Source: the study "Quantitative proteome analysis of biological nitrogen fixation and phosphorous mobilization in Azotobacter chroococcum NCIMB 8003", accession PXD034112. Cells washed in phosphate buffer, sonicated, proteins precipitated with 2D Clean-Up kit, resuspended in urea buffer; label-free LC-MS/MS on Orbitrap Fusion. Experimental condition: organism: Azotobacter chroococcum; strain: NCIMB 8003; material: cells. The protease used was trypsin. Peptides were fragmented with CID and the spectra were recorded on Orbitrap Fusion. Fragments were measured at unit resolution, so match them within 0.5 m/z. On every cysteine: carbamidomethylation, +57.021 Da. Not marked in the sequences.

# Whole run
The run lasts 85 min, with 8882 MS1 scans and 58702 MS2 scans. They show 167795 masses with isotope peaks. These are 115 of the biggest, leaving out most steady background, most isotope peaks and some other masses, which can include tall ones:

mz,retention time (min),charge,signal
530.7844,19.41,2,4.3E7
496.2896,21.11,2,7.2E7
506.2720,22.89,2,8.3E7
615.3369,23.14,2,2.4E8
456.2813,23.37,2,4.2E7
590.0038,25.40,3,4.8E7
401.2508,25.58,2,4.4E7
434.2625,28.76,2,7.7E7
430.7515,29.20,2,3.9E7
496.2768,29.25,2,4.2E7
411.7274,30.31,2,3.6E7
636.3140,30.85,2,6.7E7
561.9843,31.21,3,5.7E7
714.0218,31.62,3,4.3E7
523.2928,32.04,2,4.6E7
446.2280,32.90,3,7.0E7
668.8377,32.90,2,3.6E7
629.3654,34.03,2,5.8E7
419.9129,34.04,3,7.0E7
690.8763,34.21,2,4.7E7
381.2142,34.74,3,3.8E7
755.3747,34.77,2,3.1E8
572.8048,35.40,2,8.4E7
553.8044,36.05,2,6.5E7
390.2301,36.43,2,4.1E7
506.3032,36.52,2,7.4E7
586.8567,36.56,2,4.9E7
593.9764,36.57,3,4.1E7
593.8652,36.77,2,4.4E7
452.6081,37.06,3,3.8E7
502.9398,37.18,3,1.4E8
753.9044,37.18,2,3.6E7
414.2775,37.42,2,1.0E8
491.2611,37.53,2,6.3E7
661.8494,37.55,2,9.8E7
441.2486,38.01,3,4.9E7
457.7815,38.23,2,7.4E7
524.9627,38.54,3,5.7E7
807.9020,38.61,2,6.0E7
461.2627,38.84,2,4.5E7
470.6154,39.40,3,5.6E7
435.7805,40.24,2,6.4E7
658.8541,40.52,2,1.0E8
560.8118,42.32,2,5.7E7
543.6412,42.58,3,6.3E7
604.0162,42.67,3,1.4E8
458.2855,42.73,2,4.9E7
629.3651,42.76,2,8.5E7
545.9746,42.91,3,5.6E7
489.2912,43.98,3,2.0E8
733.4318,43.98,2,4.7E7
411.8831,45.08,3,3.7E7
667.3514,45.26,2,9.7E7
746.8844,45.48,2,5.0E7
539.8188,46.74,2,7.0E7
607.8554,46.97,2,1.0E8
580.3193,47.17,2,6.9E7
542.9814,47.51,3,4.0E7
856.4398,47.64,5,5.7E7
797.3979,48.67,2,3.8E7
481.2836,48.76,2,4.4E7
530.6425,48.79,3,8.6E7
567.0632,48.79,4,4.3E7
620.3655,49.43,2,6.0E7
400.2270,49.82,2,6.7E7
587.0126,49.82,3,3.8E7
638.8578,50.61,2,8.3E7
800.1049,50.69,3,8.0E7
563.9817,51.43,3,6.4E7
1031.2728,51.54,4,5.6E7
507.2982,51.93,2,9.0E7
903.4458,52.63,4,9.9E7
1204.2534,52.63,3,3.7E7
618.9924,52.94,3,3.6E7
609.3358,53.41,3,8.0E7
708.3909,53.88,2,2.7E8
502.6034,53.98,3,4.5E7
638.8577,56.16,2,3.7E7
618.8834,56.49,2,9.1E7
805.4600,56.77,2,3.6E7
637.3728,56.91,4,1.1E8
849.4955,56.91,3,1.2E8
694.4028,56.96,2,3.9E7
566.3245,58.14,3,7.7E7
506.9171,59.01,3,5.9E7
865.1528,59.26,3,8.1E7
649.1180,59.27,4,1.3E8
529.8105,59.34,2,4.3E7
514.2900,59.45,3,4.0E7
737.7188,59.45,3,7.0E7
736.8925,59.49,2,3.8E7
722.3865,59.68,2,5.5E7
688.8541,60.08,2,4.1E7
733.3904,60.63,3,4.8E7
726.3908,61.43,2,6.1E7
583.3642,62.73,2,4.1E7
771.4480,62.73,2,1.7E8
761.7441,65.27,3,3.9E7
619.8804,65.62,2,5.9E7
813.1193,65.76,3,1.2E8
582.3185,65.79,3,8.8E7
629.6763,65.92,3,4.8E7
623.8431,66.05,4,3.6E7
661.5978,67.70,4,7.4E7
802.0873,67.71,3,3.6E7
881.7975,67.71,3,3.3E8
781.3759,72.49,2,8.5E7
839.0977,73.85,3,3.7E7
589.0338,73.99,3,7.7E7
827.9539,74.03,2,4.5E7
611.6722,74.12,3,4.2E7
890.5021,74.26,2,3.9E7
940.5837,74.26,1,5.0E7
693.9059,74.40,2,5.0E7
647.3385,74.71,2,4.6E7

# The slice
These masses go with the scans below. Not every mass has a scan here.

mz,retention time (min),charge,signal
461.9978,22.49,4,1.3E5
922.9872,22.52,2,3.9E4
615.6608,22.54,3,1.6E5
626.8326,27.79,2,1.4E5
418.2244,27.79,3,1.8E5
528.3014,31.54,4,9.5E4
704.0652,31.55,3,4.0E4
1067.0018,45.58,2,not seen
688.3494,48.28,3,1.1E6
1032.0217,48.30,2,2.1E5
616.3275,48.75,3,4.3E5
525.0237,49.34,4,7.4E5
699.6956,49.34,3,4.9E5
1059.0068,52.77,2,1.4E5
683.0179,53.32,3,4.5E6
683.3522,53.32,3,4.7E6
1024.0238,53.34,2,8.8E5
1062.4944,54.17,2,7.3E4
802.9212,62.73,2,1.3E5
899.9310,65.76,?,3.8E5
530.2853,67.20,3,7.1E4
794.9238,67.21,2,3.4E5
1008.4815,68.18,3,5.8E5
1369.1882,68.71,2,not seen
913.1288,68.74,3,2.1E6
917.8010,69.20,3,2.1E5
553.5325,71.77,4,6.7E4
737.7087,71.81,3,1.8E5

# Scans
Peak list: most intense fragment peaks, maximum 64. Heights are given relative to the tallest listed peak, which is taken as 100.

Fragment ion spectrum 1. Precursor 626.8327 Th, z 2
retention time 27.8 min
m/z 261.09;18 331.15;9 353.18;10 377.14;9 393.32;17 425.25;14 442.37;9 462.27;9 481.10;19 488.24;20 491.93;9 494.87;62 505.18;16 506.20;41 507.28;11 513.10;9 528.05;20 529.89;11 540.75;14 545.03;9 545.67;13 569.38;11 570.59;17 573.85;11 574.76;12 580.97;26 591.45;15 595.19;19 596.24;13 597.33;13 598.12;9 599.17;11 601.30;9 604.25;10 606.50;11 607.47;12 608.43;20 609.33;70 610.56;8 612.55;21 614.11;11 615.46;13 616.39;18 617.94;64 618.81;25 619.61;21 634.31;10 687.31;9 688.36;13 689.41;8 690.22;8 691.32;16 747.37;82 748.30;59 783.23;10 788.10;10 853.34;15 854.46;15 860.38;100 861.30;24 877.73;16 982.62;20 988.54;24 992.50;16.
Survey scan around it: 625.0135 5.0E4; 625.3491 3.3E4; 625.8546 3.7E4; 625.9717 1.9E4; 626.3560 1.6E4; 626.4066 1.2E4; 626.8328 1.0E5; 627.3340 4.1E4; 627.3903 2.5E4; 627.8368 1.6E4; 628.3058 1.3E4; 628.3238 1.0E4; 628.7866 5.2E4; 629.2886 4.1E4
Call: YTKLIEEDGGK
Confidence: very strong
Other candidates: none close
Marked peaks: {"y(3)": 261.09, "y(5)": 505.18, "y(6)": 634.31, "y(7)": 747.37, "y(8)": 860.38, "y(9)": 988.54, "y(9) 2+": 494.87, "b(3)": 393.32, "b(4)": 506.20, "b(8)": 992.50, "b(4)-H2O": 488.24, "prec-H2O 2+": 617.94, "b(4) M+1": 507.28, "y(8) M+1": 861.30}

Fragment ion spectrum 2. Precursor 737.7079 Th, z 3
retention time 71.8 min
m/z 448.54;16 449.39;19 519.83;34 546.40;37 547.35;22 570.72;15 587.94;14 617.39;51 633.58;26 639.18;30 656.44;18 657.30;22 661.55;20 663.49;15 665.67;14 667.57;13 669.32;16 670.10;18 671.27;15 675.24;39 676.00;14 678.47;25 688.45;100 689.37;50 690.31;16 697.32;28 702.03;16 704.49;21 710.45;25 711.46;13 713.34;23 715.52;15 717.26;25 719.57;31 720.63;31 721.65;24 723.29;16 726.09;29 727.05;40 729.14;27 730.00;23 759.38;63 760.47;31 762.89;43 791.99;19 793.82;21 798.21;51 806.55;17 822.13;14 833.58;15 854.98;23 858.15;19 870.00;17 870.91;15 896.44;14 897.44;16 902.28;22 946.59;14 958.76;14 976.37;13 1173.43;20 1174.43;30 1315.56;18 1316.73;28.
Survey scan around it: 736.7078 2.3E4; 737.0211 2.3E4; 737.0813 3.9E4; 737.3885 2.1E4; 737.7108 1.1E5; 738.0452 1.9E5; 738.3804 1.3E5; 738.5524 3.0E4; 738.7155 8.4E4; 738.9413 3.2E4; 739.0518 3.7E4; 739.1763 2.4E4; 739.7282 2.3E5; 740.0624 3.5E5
Call: STAEDIEKALDAAHAAAGAWGR
Confidence: very strong
Other candidates: none close
Marked peaks: {"y(5)": 546.40, "y(7)": 688.45, "y(8)": 759.38, "y(9)": 896.44, "y(11) 2+": 519.83, "y(20) 3+": 675.24, "b(14) 2+": 727.05, "b(17) 2+": 833.58, "b(19) 2+": 897.44, "y(6) or b(6)": 617.39, "y(16) 2+ or b(16) 2+": 798.21, "y(7) M+1": 689.37, "y(8) M+1": 760.47}

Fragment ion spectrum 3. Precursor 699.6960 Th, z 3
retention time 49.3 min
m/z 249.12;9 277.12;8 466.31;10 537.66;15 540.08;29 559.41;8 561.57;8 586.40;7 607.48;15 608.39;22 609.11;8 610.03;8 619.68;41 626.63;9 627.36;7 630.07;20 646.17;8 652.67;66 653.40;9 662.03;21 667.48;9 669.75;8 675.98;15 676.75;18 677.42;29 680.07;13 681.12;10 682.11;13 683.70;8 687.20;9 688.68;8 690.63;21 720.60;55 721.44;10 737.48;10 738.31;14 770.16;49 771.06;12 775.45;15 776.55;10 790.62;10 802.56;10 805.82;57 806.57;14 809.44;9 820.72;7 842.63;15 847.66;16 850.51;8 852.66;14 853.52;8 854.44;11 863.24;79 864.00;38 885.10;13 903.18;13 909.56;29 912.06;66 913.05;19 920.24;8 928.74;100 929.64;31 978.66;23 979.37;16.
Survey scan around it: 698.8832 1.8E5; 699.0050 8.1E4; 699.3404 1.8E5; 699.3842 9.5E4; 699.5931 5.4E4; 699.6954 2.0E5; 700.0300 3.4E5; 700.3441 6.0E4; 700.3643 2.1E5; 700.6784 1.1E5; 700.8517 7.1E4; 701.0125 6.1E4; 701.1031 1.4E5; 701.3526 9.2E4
Call: AAVMDAVSHHFRPEFINR
Confidence: very strong
Other candidates: none close
Marked peaks: {"y(6)": 775.45, "y(7) 2+": 466.31, "y(9) 2+": 608.39, "y(11) 2+": 720.60, "y(12) 2+": 770.16, "y(13) 2+": 805.82, "y(14) 2+": 863.24, "y(15) 2+": 928.74, "y(15) 3+": 619.68, "y(16) 3+": 652.67, "b(6)": 559.41, "b(12) 2+": 662.03, "y(6) M+1": 776.55}

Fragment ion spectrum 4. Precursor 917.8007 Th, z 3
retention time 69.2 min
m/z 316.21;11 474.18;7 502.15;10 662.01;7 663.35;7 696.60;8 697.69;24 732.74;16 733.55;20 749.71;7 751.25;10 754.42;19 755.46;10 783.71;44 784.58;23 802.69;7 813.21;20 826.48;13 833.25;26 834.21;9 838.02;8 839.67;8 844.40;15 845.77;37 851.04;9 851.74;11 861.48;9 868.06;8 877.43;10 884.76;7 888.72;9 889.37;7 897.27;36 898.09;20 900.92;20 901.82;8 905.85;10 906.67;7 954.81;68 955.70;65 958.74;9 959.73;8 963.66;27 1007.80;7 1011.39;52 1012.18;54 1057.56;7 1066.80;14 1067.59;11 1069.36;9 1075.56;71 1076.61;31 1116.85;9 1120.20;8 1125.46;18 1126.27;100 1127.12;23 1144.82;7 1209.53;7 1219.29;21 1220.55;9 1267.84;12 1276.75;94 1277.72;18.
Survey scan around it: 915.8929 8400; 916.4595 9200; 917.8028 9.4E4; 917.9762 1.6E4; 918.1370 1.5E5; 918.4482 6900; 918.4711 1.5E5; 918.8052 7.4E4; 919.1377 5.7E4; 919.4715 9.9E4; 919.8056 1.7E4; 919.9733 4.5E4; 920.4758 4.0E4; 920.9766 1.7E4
Call: TVDWTQLDQVTAACAD(me)AHPQLAGIR
Confidence: weak
Other candidates: none close
Marked peaks: {"y(7)": 754.42, "y(12) 2+": 662.01, "y(13) 2+": 697.69, "y(14) 2+": 732.74, "y(15) 2+": 783.71, "y(16) 2+": 833.25, "y(17) 2+": 897.27, "y(18) 2+": 954.81, "y(19) 2+": 1011.39, "y(21) 2+": 1125.46, "b(3)": 316.21, "b(4)": 502.15, "b(7)": 844.40, "y(11)-H2O": 1144.82, "y(22)-H2O 2+": 1209.53, "b(7)-H2O": 826.48, "a(4)": 474.18, "y(7) M+1": 755.46}

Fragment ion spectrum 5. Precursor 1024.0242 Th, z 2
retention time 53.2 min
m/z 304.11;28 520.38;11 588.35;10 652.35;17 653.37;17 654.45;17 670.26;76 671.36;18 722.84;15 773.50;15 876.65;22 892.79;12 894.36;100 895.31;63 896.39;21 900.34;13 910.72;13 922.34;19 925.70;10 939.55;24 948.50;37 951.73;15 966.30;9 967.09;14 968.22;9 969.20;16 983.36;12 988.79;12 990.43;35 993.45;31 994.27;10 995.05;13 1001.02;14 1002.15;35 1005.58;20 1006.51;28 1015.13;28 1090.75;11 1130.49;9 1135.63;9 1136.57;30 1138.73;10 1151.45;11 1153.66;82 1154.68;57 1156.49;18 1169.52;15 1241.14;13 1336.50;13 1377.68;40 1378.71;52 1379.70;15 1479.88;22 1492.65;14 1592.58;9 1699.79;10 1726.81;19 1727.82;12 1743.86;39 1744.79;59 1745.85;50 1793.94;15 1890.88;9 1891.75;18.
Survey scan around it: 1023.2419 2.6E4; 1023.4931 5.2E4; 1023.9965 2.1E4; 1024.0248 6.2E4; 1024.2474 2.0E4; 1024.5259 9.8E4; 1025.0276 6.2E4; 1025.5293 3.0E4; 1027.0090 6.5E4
Call: RPVTTDLLAADSGVTMDER
Confidence: very strong
Other candidates: none close
Marked peaks: {"y(2)": 304.11, "y(8)": 894.36, "y(11)": 1151.45, "y(13)": 1377.68, "y(14)": 1492.65, "y(17)": 1793.94, "y(18)": 1890.88, "b(6)": 670.26, "b(11)": 1153.66, "b(17)": 1743.86, "b(6)-H2O": 652.35, "b(6)-NH3": 653.37, "b(11)-H2O": 1135.63, "b(11)-NH3": 1136.57, "b(14)-H2O": 1378.71, "b(15)-H2O": 1479.88, "b(17)-NH3": 1726.81, "a(9)": 939.55, "prec-H2O 2+": 1015.13, "b(6) M+1": 671.36, "y(8) M+1": 895.31, "b(11) M+1": 1154.68, "b(17)-NH3 M+1": 1727.82}

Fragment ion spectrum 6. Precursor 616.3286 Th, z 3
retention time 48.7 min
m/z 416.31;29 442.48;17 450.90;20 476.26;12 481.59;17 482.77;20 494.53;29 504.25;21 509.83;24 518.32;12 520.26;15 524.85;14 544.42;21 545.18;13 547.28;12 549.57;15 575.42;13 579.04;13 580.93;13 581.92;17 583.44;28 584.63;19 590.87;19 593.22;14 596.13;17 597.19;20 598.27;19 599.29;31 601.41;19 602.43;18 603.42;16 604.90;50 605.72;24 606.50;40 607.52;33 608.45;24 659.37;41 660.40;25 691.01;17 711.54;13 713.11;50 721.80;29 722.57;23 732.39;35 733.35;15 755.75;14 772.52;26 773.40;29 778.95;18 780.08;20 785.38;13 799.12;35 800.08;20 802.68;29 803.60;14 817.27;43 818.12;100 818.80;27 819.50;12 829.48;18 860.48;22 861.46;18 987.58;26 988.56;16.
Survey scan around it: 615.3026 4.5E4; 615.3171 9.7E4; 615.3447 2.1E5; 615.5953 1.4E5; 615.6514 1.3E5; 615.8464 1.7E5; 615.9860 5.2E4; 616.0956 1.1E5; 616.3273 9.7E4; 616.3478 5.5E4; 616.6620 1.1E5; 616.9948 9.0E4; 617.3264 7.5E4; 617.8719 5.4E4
Call: SRMEDLQSQLDKLQR
Confidence: very strong
Other candidates: none close
Marked peaks: {"y(3)": 416.31, "y(4)": 544.42, "y(5)": 659.37, "y(6)": 772.52, "y(7) 2+": 450.90, "y(8)": 987.58, "y(8) 2+": 494.53, "y(13) 2+": 802.68, "b(4)": 504.25, "b(6)": 732.39, "b(7)": 860.48, "b(6) M+1": 733.35, "y(8) M+1": 988.56}

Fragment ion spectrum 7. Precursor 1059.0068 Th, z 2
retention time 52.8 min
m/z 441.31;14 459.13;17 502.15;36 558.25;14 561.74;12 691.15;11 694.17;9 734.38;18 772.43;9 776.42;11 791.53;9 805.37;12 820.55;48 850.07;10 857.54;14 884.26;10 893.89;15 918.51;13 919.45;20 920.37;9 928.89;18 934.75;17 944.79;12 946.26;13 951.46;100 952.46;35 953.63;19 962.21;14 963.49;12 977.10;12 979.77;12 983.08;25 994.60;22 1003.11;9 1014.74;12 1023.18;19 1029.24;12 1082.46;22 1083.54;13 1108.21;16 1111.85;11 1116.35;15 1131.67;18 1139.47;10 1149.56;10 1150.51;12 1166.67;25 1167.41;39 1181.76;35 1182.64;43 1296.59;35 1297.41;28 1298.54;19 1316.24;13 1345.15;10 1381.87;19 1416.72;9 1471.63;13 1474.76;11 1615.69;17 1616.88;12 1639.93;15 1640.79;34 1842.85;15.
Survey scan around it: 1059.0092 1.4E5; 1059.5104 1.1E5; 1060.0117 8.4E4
Call: YANEPFVDVMPAGSHPETR
Confidence: strong
Other candidates: none close
Marked peaks: {"y(4)": 502.15, "y(9)": 951.46, "y(10)": 1082.46, "y(11)": 1181.76, "y(12)": 1296.59, "y(15)": 1639.93, "y(15) 2+": 820.55, "b(15)": 1615.69, "b(5)-NH3": 558.25, "b(8)-NH3": 919.45, "b(10)-NH3": 1149.56, "b(8)-NH3 M+1": 920.37, "y(9) M+1": 952.46, "y(10) M+1": 1083.54, "y(12) M+1": 1297.41, "b(15) M+1": 1616.88}

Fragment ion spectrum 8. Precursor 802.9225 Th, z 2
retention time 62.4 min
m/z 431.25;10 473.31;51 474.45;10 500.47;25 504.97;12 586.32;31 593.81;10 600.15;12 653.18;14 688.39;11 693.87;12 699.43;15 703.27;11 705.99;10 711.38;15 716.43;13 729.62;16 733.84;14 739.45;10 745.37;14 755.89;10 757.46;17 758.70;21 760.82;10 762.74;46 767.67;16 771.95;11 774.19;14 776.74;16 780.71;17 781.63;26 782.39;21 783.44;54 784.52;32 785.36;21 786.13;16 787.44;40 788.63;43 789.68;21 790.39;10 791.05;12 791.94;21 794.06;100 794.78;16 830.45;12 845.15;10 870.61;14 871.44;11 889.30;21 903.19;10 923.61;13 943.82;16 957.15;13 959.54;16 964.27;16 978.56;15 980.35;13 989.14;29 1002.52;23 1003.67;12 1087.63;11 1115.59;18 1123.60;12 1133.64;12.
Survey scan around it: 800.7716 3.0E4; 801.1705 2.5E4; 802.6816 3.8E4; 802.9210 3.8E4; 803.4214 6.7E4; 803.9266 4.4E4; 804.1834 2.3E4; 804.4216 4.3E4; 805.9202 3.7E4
Call: QM(ox)LEQEMLIGQLR
Confidence: very strong
Other candidates: none close
Marked peaks: {"y(4)": 473.31, "y(5)": 586.32, "y(6)": 699.43, "y(7)": 830.45, "y(8)": 959.54, "y(9)": 1087.63, "b(7)-NH3": 889.30, "b(8)-NH3": 1002.52, "b(9)-NH3": 1115.59, "prec-H2O 2+": 794.06, "y(4) M+1": 474.45, "b(8)-NH3 M+1": 1003.67}

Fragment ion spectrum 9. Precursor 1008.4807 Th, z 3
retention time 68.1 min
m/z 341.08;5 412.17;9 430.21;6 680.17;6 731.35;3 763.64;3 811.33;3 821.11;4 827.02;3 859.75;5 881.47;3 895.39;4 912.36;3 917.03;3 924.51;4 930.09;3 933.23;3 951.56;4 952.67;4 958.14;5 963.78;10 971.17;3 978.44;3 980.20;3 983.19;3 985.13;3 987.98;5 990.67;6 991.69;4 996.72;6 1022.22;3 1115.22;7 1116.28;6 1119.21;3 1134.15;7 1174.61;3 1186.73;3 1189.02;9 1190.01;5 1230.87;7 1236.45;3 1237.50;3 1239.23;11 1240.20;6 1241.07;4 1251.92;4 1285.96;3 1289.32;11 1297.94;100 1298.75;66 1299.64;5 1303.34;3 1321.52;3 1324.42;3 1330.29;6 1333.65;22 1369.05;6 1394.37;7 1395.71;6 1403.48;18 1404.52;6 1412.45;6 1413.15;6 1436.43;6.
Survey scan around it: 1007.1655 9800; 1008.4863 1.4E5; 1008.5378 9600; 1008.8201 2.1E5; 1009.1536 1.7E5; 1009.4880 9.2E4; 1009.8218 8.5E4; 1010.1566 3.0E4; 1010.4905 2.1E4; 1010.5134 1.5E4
Call: EASAAPACGYASMHAEQQEKLLQDAFTV
Confidence: strong
Other candidates: none close
Marked peaks: {"y(6)": 680.17, "y(17) 2+": 987.98, "y(23) 2+": 1297.94, "b(5)": 430.21, "b(10)": 978.44, "b(4)-H2O": 341.08, "b(5)-H2O": 412.17, "b(27)-H2O 3+ or b(27)-NH3 3+": 963.78, "b(26) 2+ or y(26)-H2O 2+": 1403.48}

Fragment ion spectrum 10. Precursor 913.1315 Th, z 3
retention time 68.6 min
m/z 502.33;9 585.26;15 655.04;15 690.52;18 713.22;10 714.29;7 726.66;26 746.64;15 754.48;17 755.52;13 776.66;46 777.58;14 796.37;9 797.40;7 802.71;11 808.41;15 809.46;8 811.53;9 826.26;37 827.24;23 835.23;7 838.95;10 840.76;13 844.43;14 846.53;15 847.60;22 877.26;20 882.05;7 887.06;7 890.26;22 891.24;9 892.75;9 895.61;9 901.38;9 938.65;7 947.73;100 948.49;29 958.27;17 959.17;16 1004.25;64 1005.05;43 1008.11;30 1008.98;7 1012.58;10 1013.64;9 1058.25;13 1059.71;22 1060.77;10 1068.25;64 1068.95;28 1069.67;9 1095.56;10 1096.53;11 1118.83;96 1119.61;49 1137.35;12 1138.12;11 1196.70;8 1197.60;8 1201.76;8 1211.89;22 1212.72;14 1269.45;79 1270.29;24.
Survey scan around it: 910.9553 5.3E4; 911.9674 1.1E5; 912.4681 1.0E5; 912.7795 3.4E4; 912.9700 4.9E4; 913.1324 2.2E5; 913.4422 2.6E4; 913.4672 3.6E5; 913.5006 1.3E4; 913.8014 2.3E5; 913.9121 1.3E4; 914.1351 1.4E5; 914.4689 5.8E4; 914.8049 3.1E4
Call: TVDWTQLDQVTAACADAHPQLAGIR
Confidence: very strong
Other candidates: none close
Marked peaks: {"y(7)": 754.48, "y(12) 2+": 655.04, "y(13) 2+": 690.52, "y(15) 2+": 776.66, "y(16) 2+": 826.26, "y(17) 2+": 890.26, "y(18) 2+": 947.73, "y(19) 2+": 1004.25, "y(20) 2+": 1068.25, "y(21) 2+": 1118.83, "y(22) 2+": 1211.89, "y(22) 3+": 808.41, "y(23) 2+": 1269.45, "b(4)": 502.33, "b(7)": 844.43, "y(18)-H2O 2+": 938.65, "b(5)-H2O": 585.26}

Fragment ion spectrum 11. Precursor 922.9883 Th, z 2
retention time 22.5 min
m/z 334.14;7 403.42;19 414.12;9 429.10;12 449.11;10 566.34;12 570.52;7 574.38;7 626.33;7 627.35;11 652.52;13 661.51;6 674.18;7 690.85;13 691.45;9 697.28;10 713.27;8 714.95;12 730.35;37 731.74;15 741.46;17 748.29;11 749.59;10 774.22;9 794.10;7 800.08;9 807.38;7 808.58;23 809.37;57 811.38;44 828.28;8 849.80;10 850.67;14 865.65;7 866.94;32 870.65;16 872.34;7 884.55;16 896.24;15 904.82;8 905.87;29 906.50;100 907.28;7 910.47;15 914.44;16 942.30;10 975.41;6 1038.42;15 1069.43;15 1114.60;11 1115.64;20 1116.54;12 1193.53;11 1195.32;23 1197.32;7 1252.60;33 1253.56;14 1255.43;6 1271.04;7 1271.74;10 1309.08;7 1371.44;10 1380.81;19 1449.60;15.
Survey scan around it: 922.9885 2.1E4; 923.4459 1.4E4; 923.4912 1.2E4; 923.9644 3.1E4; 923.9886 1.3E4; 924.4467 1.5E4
Call: FTDTKGKQQHVTMPAR
Confidence: very strong
Other candidates: none close
Marked peaks: {"y(6)": 674.18, "y(7)": 811.38, "y(11)": 1252.60, "y(12)": 1380.81, "y(12) 2+": 690.85, "y(13) 2+": 741.46, "b(8)": 906.50}

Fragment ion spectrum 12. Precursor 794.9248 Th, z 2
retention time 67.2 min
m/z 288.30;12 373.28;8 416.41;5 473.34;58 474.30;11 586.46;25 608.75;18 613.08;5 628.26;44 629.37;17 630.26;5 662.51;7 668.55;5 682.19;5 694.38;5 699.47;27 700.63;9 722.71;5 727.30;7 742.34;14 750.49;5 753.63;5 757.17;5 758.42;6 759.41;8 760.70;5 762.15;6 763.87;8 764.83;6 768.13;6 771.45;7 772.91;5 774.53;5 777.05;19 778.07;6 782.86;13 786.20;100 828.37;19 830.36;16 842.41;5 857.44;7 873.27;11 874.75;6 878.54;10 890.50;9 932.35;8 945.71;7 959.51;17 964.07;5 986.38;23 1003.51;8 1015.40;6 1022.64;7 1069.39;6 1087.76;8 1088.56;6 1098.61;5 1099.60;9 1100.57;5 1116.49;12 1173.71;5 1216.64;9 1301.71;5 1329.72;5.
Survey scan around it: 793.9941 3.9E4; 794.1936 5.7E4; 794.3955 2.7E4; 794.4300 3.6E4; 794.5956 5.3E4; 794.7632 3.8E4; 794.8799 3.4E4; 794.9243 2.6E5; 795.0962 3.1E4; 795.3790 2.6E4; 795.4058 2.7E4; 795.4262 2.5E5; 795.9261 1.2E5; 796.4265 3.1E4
Relative to scan 8, the neutral mass is about 16.00 Da lighter. The peaks in common include that scan's y(4), y(5), y(6), y(7), y(8) and y(9).
Call: QMLEQEMLIGQLR
Confidence: very strong
Other candidates: none close
Marked peaks: {"y(2)": 288.30, "y(3)": 416.41, "y(4)": 473.34, "y(5)": 586.46, "y(6)": 699.47, "y(7)": 830.36, "y(8)": 959.51, "y(9)": 1087.76, "y(10)": 1216.64, "y(10) 2+": 608.75, "y(11)": 1329.72, "b(3)": 373.28, "b(6)": 759.41, "b(7)": 890.50, "b(8)": 1003.51, "b(9)": 1116.49, "b(10)": 1173.71, "b(11)": 1301.71, "b(6)-NH3": 742.34, "b(7)-NH3": 873.27, "b(8)-NH3": 986.38, "b(9)-H2O": 1098.61, "b(9)-NH3": 1099.60, "prec-H2O 2+": 786.20, "y(6) M+1": 700.63, "b(9)-NH3 M+1": 1100.57}

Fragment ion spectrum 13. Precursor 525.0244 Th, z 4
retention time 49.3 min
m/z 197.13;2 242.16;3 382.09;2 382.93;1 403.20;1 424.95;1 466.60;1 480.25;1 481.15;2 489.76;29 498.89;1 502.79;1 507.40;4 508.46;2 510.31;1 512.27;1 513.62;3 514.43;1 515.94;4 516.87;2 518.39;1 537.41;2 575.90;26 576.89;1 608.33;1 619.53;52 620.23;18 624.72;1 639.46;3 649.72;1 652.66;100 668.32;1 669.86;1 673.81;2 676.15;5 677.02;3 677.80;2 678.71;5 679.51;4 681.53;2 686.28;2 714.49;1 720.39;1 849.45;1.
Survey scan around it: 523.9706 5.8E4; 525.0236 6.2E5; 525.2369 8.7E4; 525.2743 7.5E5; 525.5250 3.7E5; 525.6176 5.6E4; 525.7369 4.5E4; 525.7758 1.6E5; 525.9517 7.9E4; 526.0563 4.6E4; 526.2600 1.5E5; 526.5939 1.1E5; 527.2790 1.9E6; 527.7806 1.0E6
Call: AAVMDAVSHHFRPEFINR
Confidence: very strong
Other candidates: none close
Marked peaks: {"y(12) 3+": 513.62, "y(13) 3+": 537.41, "y(14) 3+": 575.90, "y(15) 3+": 619.53, "y(16) 3+": 652.66, "y(17) 3+": 676.15, "b(3)": 242.16}

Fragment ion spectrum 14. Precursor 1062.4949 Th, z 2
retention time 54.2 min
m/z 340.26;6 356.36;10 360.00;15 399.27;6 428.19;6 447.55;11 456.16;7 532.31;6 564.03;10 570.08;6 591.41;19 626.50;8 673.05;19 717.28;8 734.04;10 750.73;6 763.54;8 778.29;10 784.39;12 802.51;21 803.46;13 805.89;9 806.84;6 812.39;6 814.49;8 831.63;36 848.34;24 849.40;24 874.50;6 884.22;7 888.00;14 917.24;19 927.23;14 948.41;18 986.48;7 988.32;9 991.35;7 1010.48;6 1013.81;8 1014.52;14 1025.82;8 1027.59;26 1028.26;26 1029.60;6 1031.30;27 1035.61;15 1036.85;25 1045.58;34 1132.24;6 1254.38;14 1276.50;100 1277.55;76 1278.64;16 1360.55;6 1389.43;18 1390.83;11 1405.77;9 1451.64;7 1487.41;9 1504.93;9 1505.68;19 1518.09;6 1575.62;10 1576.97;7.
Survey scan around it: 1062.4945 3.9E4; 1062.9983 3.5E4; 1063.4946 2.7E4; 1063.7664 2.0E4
Call: SFDEAANLPFDDEPESGKR
Confidence: strong
Other candidates: none close
Marked peaks: {"y(3)": 360.00, "y(6)": 673.05, "y(8)": 917.24, "y(11)": 1276.50, "y(12)": 1389.43, "y(16) 2+": 888.00, "b(8)": 848.34, "b(13)": 1451.64, "b(7)-H2O": 717.28, "b(9)-H2O": 927.23, "y(11) M+1": 1277.55}

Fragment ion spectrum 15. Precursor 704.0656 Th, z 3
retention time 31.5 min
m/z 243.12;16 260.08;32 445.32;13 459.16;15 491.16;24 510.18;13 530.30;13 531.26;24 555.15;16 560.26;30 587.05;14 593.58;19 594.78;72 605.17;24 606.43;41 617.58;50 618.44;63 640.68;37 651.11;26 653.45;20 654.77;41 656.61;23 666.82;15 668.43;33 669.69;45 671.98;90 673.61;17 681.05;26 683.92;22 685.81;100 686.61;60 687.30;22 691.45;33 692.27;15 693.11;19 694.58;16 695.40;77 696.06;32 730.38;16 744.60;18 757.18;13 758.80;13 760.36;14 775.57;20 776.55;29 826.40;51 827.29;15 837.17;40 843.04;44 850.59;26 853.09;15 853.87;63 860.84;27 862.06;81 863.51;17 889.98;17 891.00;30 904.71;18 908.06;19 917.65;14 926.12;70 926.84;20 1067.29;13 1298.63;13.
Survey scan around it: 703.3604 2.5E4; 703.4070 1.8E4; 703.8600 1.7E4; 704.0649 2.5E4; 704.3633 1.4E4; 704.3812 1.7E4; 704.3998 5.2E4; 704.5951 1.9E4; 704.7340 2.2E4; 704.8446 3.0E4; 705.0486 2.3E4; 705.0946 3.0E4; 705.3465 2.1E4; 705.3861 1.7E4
Call: MQKATGQLGQSHLLSQVKR
Confidence: very strong
Other candidates: none close
Marked peaks: {"y(4)": 530.30, "y(5)": 617.58, "y(6)": 730.38, "y(8) 2+": 491.16, "y(15) 2+": 826.40, "y(16) 2+": 862.06, "y(17) 2+": 926.12, "b(2)": 260.08, "b(4)": 459.16, "b(5)": 560.26, "b(17) 2+": 904.71, "b(2)-NH3": 243.12}

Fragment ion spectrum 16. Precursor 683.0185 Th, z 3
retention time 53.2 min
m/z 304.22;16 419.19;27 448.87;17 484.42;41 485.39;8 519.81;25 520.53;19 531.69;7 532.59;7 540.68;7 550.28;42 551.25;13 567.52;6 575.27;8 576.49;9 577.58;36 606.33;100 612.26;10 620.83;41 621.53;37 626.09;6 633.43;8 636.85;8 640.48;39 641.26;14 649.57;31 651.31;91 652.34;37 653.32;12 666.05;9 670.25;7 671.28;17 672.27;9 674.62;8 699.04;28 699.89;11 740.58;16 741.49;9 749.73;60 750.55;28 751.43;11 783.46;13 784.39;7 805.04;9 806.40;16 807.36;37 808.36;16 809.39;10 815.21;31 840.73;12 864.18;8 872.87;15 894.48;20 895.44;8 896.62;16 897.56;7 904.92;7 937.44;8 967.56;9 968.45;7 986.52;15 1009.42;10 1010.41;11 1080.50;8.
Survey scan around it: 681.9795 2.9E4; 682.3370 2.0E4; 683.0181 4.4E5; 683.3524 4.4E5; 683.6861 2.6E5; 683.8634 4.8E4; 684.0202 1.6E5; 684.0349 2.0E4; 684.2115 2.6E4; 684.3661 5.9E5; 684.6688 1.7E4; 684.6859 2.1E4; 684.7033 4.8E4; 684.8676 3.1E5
Call: RPVTTDLLAADSGVTMDER
Confidence: very strong
Other candidates: none close
Marked peaks: {"y(2)": 304.22, "y(3)": 419.19, "y(4)": 550.28, "y(5)": 651.31, "y(7)": 807.36, "y(8)": 894.48, "y(9)": 1009.42, "y(10)": 1080.50, "y(10) 2+": 540.68, "y(11) 2+": 576.49, "b(7)": 783.46, "b(8)": 896.62, "b(8) 2+": 448.87, "b(9)": 967.56, "b(9) 2+": 484.42, "b(10) 2+": 519.81, "b(11) 2+": 577.58, "b(12) 2+": 620.83, "b(13) 2+": 649.57, "b(14) 2+": 699.04, "b(15) 2+": 749.73, "b(16) 2+": 815.21, "b(13)-H2O 2+": 640.48, "b(15)-H2O 2+": 740.58, "y(4) M+1": 551.25, "y(5) M+1": 652.34, "b(7) M+1": 784.39, "y(7) M+1": 808.36, "y(8) M+1": 895.44}

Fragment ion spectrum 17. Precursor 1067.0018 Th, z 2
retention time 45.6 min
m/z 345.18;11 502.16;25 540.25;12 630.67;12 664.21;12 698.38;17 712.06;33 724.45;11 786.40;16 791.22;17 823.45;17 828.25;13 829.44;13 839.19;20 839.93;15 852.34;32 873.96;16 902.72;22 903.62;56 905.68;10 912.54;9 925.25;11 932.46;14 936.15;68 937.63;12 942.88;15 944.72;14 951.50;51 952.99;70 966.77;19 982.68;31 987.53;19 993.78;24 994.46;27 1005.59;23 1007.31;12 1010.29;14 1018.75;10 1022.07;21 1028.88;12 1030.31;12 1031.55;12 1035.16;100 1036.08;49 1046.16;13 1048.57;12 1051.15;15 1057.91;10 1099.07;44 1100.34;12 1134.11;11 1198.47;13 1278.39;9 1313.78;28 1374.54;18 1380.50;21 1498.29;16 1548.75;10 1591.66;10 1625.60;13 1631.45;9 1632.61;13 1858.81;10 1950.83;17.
Relative to scan 7, the neutral mass is about 15.99 Da heavier. Recurring here: that scan's y(4) and y(9). Shifted by that mass, divided by the ion's charge: scan 7's b(15) to 1631.45, y(15) 2+ to 828.25.
Call: YANEPFVDVM(ox)PAGSHPETR
Confidence: strong
Other candidates: none close
Marked peaks: {"y(4)": 502.16, "y(9)": 951.50, "y(15) 2+": 828.25, "b(8)": 936.15, "b(9)": 1035.16, "b(15)": 1631.45, "a(9)": 1007.31, "prec-H2O 2+": 1057.91, "b(9) M+1": 1036.08}

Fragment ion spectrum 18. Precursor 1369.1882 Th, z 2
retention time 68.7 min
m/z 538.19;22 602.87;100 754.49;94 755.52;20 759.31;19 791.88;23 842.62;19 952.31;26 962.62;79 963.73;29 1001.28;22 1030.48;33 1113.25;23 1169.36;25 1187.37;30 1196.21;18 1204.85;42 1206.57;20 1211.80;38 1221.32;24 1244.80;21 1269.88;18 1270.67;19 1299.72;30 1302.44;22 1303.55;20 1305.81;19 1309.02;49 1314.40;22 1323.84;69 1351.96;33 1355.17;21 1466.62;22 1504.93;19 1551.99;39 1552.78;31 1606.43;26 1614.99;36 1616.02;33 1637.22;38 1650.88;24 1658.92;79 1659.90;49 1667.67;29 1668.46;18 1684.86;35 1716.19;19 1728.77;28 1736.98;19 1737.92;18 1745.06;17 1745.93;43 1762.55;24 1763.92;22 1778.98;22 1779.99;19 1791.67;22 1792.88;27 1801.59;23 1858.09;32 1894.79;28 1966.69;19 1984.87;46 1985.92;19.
Call: TVDWTQLDQVTAACADAHPQLAGIR
Confidence: strong
Other candidates: none close
Marked peaks: {"y(7)": 754.49, "y(9)": 962.62, "y(12)": 1309.02, "y(15)": 1551.99, "y(16)": 1650.88, "y(17)": 1778.98, "y(22) 2+": 1211.80, "b(11)-NH3": 1270.67, "y(7) M+1": 755.52, "y(9) M+1": 963.73, "y(17) M+1": 1779.99}

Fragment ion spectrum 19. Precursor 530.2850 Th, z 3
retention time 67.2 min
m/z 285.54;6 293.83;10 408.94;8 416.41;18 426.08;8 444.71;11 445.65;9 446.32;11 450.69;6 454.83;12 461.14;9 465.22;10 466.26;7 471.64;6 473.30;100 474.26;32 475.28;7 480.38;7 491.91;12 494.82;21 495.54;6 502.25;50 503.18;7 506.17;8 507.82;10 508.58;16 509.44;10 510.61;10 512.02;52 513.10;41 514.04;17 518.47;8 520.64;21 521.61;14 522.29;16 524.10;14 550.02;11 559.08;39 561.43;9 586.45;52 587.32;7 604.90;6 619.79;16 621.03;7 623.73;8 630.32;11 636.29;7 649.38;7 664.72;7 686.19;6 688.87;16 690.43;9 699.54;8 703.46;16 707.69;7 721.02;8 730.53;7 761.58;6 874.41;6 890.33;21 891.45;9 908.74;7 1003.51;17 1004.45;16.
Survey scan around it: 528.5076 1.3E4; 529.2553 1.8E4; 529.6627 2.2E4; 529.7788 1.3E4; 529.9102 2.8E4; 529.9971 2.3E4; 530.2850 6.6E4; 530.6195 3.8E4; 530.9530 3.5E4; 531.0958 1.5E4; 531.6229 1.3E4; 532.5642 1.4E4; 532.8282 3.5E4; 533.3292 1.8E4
The same neutral mass as scan 12, in a different charge state and at about the same time. Recurring here: scan 12's b(7), b(8), y(4), y(5) and y(6).
Call: QMLEQEMLIGQLR
Confidence: very strong
Other candidates: none close
Marked peaks: {"y(4)": 473.30, "y(5)": 586.45, "y(5) 2+": 293.83, "y(6)": 699.54, "y(8) 2+": 480.38, "b(5)": 630.32, "b(7)": 890.33, "b(8)": 1003.51, "b(9) 2+": 559.08, "b(9)-H2O 2+": 550.02, "b(4) or b(8) 2+": 502.25, "y(4) M+1": 474.26, "b(7) M+1": 891.45}

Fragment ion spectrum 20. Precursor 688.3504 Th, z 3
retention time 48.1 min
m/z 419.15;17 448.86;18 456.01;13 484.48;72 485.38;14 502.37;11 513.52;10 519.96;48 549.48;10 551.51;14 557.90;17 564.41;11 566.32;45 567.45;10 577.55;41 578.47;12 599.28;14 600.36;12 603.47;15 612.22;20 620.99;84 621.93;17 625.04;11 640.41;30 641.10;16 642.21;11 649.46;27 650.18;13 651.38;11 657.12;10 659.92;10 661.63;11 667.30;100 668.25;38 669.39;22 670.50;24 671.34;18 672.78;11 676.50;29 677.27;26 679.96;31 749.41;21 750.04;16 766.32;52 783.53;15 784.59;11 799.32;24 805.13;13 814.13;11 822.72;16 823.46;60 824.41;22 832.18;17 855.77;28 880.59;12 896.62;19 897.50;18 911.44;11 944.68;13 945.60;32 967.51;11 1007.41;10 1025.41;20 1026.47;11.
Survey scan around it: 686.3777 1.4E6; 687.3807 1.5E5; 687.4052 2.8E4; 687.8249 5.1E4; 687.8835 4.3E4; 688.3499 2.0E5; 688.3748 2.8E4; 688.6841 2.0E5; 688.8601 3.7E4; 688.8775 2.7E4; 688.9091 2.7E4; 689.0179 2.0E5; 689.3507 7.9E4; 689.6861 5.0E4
Relative to scan 16, the neutral mass is about 16.00 Da heavier. Shared peaks include scan 16's b(8), b(8) 2+, b(9), b(9) 2+, b(10) 2+, b(11) 2+, b(12) 2+ and y(3). Shifted by that mass: that scan's y(4) to 566.32, y(5) to 667.30, y(7) to 823.46, y(9) to 1025.41.
Call: RPVTTDLLAADSGVTM(ox)DER
Confidence: very strong
Other candidates: none close
Marked peaks: {"y(3)": 419.15, "y(4)": 566.32, "y(5)": 667.30, "y(6)": 766.32, "y(7)": 823.46, "y(9)": 1025.41, "y(9) 2+": 513.52, "b(6)": 670.50, "b(7)": 783.53, "b(8)": 896.62, "b(8) 2+": 448.86, "b(9)": 967.51, "b(9) 2+": 484.48, "b(10) 2+": 519.96, "b(11) 2+": 577.55, "b(12) 2+": 620.99, "b(17) 2+": 880.59, "b(15) 2+ or y(6)-NH3": 749.41, "y(4) M+1": 567.45, "y(5) M+1": 668.25, "y(7) M+1": 824.41, "y(9) M+1": 1026.47}

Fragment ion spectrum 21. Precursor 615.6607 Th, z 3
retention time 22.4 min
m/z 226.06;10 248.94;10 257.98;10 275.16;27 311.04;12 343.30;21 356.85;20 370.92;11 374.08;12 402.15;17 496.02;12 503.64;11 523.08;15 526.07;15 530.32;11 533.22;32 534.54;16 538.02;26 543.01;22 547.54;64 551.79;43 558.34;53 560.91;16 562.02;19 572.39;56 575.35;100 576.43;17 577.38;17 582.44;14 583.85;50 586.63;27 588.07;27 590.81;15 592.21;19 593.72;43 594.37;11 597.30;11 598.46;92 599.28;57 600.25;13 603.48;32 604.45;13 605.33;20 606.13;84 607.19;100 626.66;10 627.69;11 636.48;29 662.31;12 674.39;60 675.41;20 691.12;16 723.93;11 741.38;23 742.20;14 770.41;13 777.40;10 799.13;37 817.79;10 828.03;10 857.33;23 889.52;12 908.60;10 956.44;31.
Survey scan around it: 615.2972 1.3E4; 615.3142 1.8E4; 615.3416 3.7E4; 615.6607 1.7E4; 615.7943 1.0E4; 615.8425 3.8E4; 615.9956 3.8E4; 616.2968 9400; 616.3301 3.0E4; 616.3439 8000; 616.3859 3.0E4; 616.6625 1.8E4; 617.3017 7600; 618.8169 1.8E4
The same neutral mass as scan 11, in a different charge state and at about the same time. Shared peaks include that scan's y(6), y(12) 2+ and y(13) 2+.
Call: FTDTKGKQQHVTMPAR
Confidence: very strong
Other candidates: none close
Marked peaks: {"y(3)": 343.30, "y(5)": 575.35, "y(6)": 674.39, "y(9) 2+": 534.54, "y(10) 2+": 598.46, "y(12) 2+": 691.12, "y(13) 2+": 741.38, "y(14) 2+": 799.13, "y(14) 3+": 533.22, "b(10) 2+": 586.63, "y(5) M+1": 576.43, "y(6) M+1": 675.41}

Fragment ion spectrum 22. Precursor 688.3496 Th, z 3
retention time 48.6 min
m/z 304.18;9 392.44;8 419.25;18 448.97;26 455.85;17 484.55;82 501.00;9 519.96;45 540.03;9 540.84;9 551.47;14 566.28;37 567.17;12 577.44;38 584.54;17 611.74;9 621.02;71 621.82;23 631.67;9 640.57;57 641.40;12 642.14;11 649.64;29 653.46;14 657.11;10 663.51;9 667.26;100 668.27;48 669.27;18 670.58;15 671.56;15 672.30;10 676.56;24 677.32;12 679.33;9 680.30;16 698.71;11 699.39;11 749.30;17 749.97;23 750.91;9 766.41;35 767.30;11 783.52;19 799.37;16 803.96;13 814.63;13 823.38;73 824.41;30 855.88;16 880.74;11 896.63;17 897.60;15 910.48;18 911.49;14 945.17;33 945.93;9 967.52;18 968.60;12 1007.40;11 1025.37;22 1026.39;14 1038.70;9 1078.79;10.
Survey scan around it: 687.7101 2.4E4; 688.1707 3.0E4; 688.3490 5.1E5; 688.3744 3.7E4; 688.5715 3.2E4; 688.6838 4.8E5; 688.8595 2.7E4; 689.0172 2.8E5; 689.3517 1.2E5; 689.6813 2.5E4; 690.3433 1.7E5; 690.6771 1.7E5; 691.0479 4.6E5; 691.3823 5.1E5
Same precursor as scan 20. Recurring here: that scan's b(12) 2+, b(17) 2+, y(3), y(4), y(5), y(6), y(7) and y(9).
Call: RPVTTDLLAADSGVTM(ox)DER
Confidence: very strong
Other candidates: none close
Marked peaks: {"y(2)": 304.18, "y(3)": 419.25, "y(4)": 566.28, "y(5)": 667.26, "y(6)": 766.41, "y(7)": 823.38, "y(8)": 910.48, "y(8) 2+": 455.85, "y(9)": 1025.37, "y(11) 2+": 584.54, "y(16) 2+": 855.88, "b(7)": 783.52, "b(7) 2+": 392.44, "b(8) 2+": 448.97, "b(9)": 967.52, "b(9) 2+": 484.55, "b(10)": 1038.70, "b(10) 2+": 519.96, "b(11) 2+": 577.44, "b(12) 2+": 621.02, "b(13) 2+": 649.64, "b(17) 2+": 880.74, "b(18) 2+": 945.17, "b(13)-H2O 2+ or y(12) 2+": 640.57, "b(8) or y(17)-H2O 2+": 896.63, "y(4) M+1": 567.17, "y(5) M+1": 668.27, "y(6) M+1": 767.30, "y(7) M+1": 824.41, "b(9) M+1": 968.60, "y(9) M+1": 1026.39}

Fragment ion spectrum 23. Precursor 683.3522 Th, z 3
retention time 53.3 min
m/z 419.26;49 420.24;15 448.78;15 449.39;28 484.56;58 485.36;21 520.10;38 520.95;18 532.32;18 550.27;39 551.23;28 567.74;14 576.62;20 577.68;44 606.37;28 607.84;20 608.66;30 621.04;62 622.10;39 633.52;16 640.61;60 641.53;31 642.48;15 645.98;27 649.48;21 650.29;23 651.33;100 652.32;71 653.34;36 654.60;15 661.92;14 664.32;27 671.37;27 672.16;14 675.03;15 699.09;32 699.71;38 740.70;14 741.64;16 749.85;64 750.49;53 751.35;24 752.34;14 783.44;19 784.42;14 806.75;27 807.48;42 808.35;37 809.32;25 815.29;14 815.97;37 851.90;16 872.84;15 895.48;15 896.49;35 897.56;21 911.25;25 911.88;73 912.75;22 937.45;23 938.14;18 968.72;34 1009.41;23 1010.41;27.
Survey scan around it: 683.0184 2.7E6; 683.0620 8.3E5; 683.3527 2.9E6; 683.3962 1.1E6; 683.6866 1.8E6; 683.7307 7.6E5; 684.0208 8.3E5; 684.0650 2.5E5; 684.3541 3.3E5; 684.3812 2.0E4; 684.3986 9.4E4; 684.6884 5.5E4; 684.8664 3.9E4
Call: RPVTTDLLAADSGVTMDER selected as M+1
Confidence: very strong
Other candidates: none close
Marked peaks: {"y(3)": 419.26, "y(4)": 550.27, "y(5)": 651.33, "y(6)": 750.49, "y(7)": 807.48, "y(9)": 1009.41, "y(11) 2+": 576.62, "b(7)": 783.44, "b(8)": 896.49, "b(8) 2+": 448.78, "b(9) 2+": 484.56, "b(10) 2+": 520.10, "b(11) 2+": 577.68, "b(12) 2+": 621.04, "b(13) 2+": 649.48, "b(14) 2+": 699.09, "b(15) 2+": 749.85, "b(16) 2+": 815.29, "y(3) M+1": 420.24, "y(6) M+1": 751.35}

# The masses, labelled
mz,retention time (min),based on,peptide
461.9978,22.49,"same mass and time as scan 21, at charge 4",FTDTKGKQQHVTMPAR
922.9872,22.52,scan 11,FTDTKGKQQHVTMPAR
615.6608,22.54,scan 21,FTDTKGKQQHVTMPAR
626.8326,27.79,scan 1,YTKLIEEDGGK
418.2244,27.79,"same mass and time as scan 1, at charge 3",YTKLIEEDGGK
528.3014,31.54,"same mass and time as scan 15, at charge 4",MQKATGQLGQSHLLSQVKR
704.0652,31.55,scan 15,MQKATGQLGQSHLLSQVKR
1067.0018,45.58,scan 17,YANEPFVDVM(ox)PAGSHPETR
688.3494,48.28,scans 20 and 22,RPVTTDLLAADSGVTM(ox)DER
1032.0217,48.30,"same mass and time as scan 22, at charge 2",RPVTTDLLAADSGVTM(ox)DER
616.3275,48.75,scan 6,SRMEDLQSQLDKLQR
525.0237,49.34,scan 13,AAVMDAVSHHFRPEFINR
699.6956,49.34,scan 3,AAVMDAVSHHFRPEFINR
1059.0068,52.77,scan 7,YANEPFVDVMPAGSHPETR
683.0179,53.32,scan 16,RPVTTDLLAADSGVTMDER
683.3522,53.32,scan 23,RPVTTDLLAADSGVTMDER selected as M+1
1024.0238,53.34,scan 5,RPVTTDLLAADSGVTMDER
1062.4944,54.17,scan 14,SFDEAANLPFDDEPESGKR
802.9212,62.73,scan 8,QM(ox)LEQEMLIGQLR
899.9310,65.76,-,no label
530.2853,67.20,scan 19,QMLEQEMLIGQLR
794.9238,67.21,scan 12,QMLEQEMLIGQLR
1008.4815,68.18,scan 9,EASAAPACGYASMHAEQQEKLLQDAFTV
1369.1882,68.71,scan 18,TVDWTQLDQVTAACADAHPQLAGIR
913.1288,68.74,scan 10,TVDWTQLDQVTAACADAHPQLAGIR
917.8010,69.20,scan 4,TVDWTQLDQVTAACAD(me)AHPQLAGIR (only a guess)
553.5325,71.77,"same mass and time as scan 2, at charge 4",STAEDIEKALDAAHAAAGAWGR
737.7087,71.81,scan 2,STAEDIEKALDAAHAAAGAWGR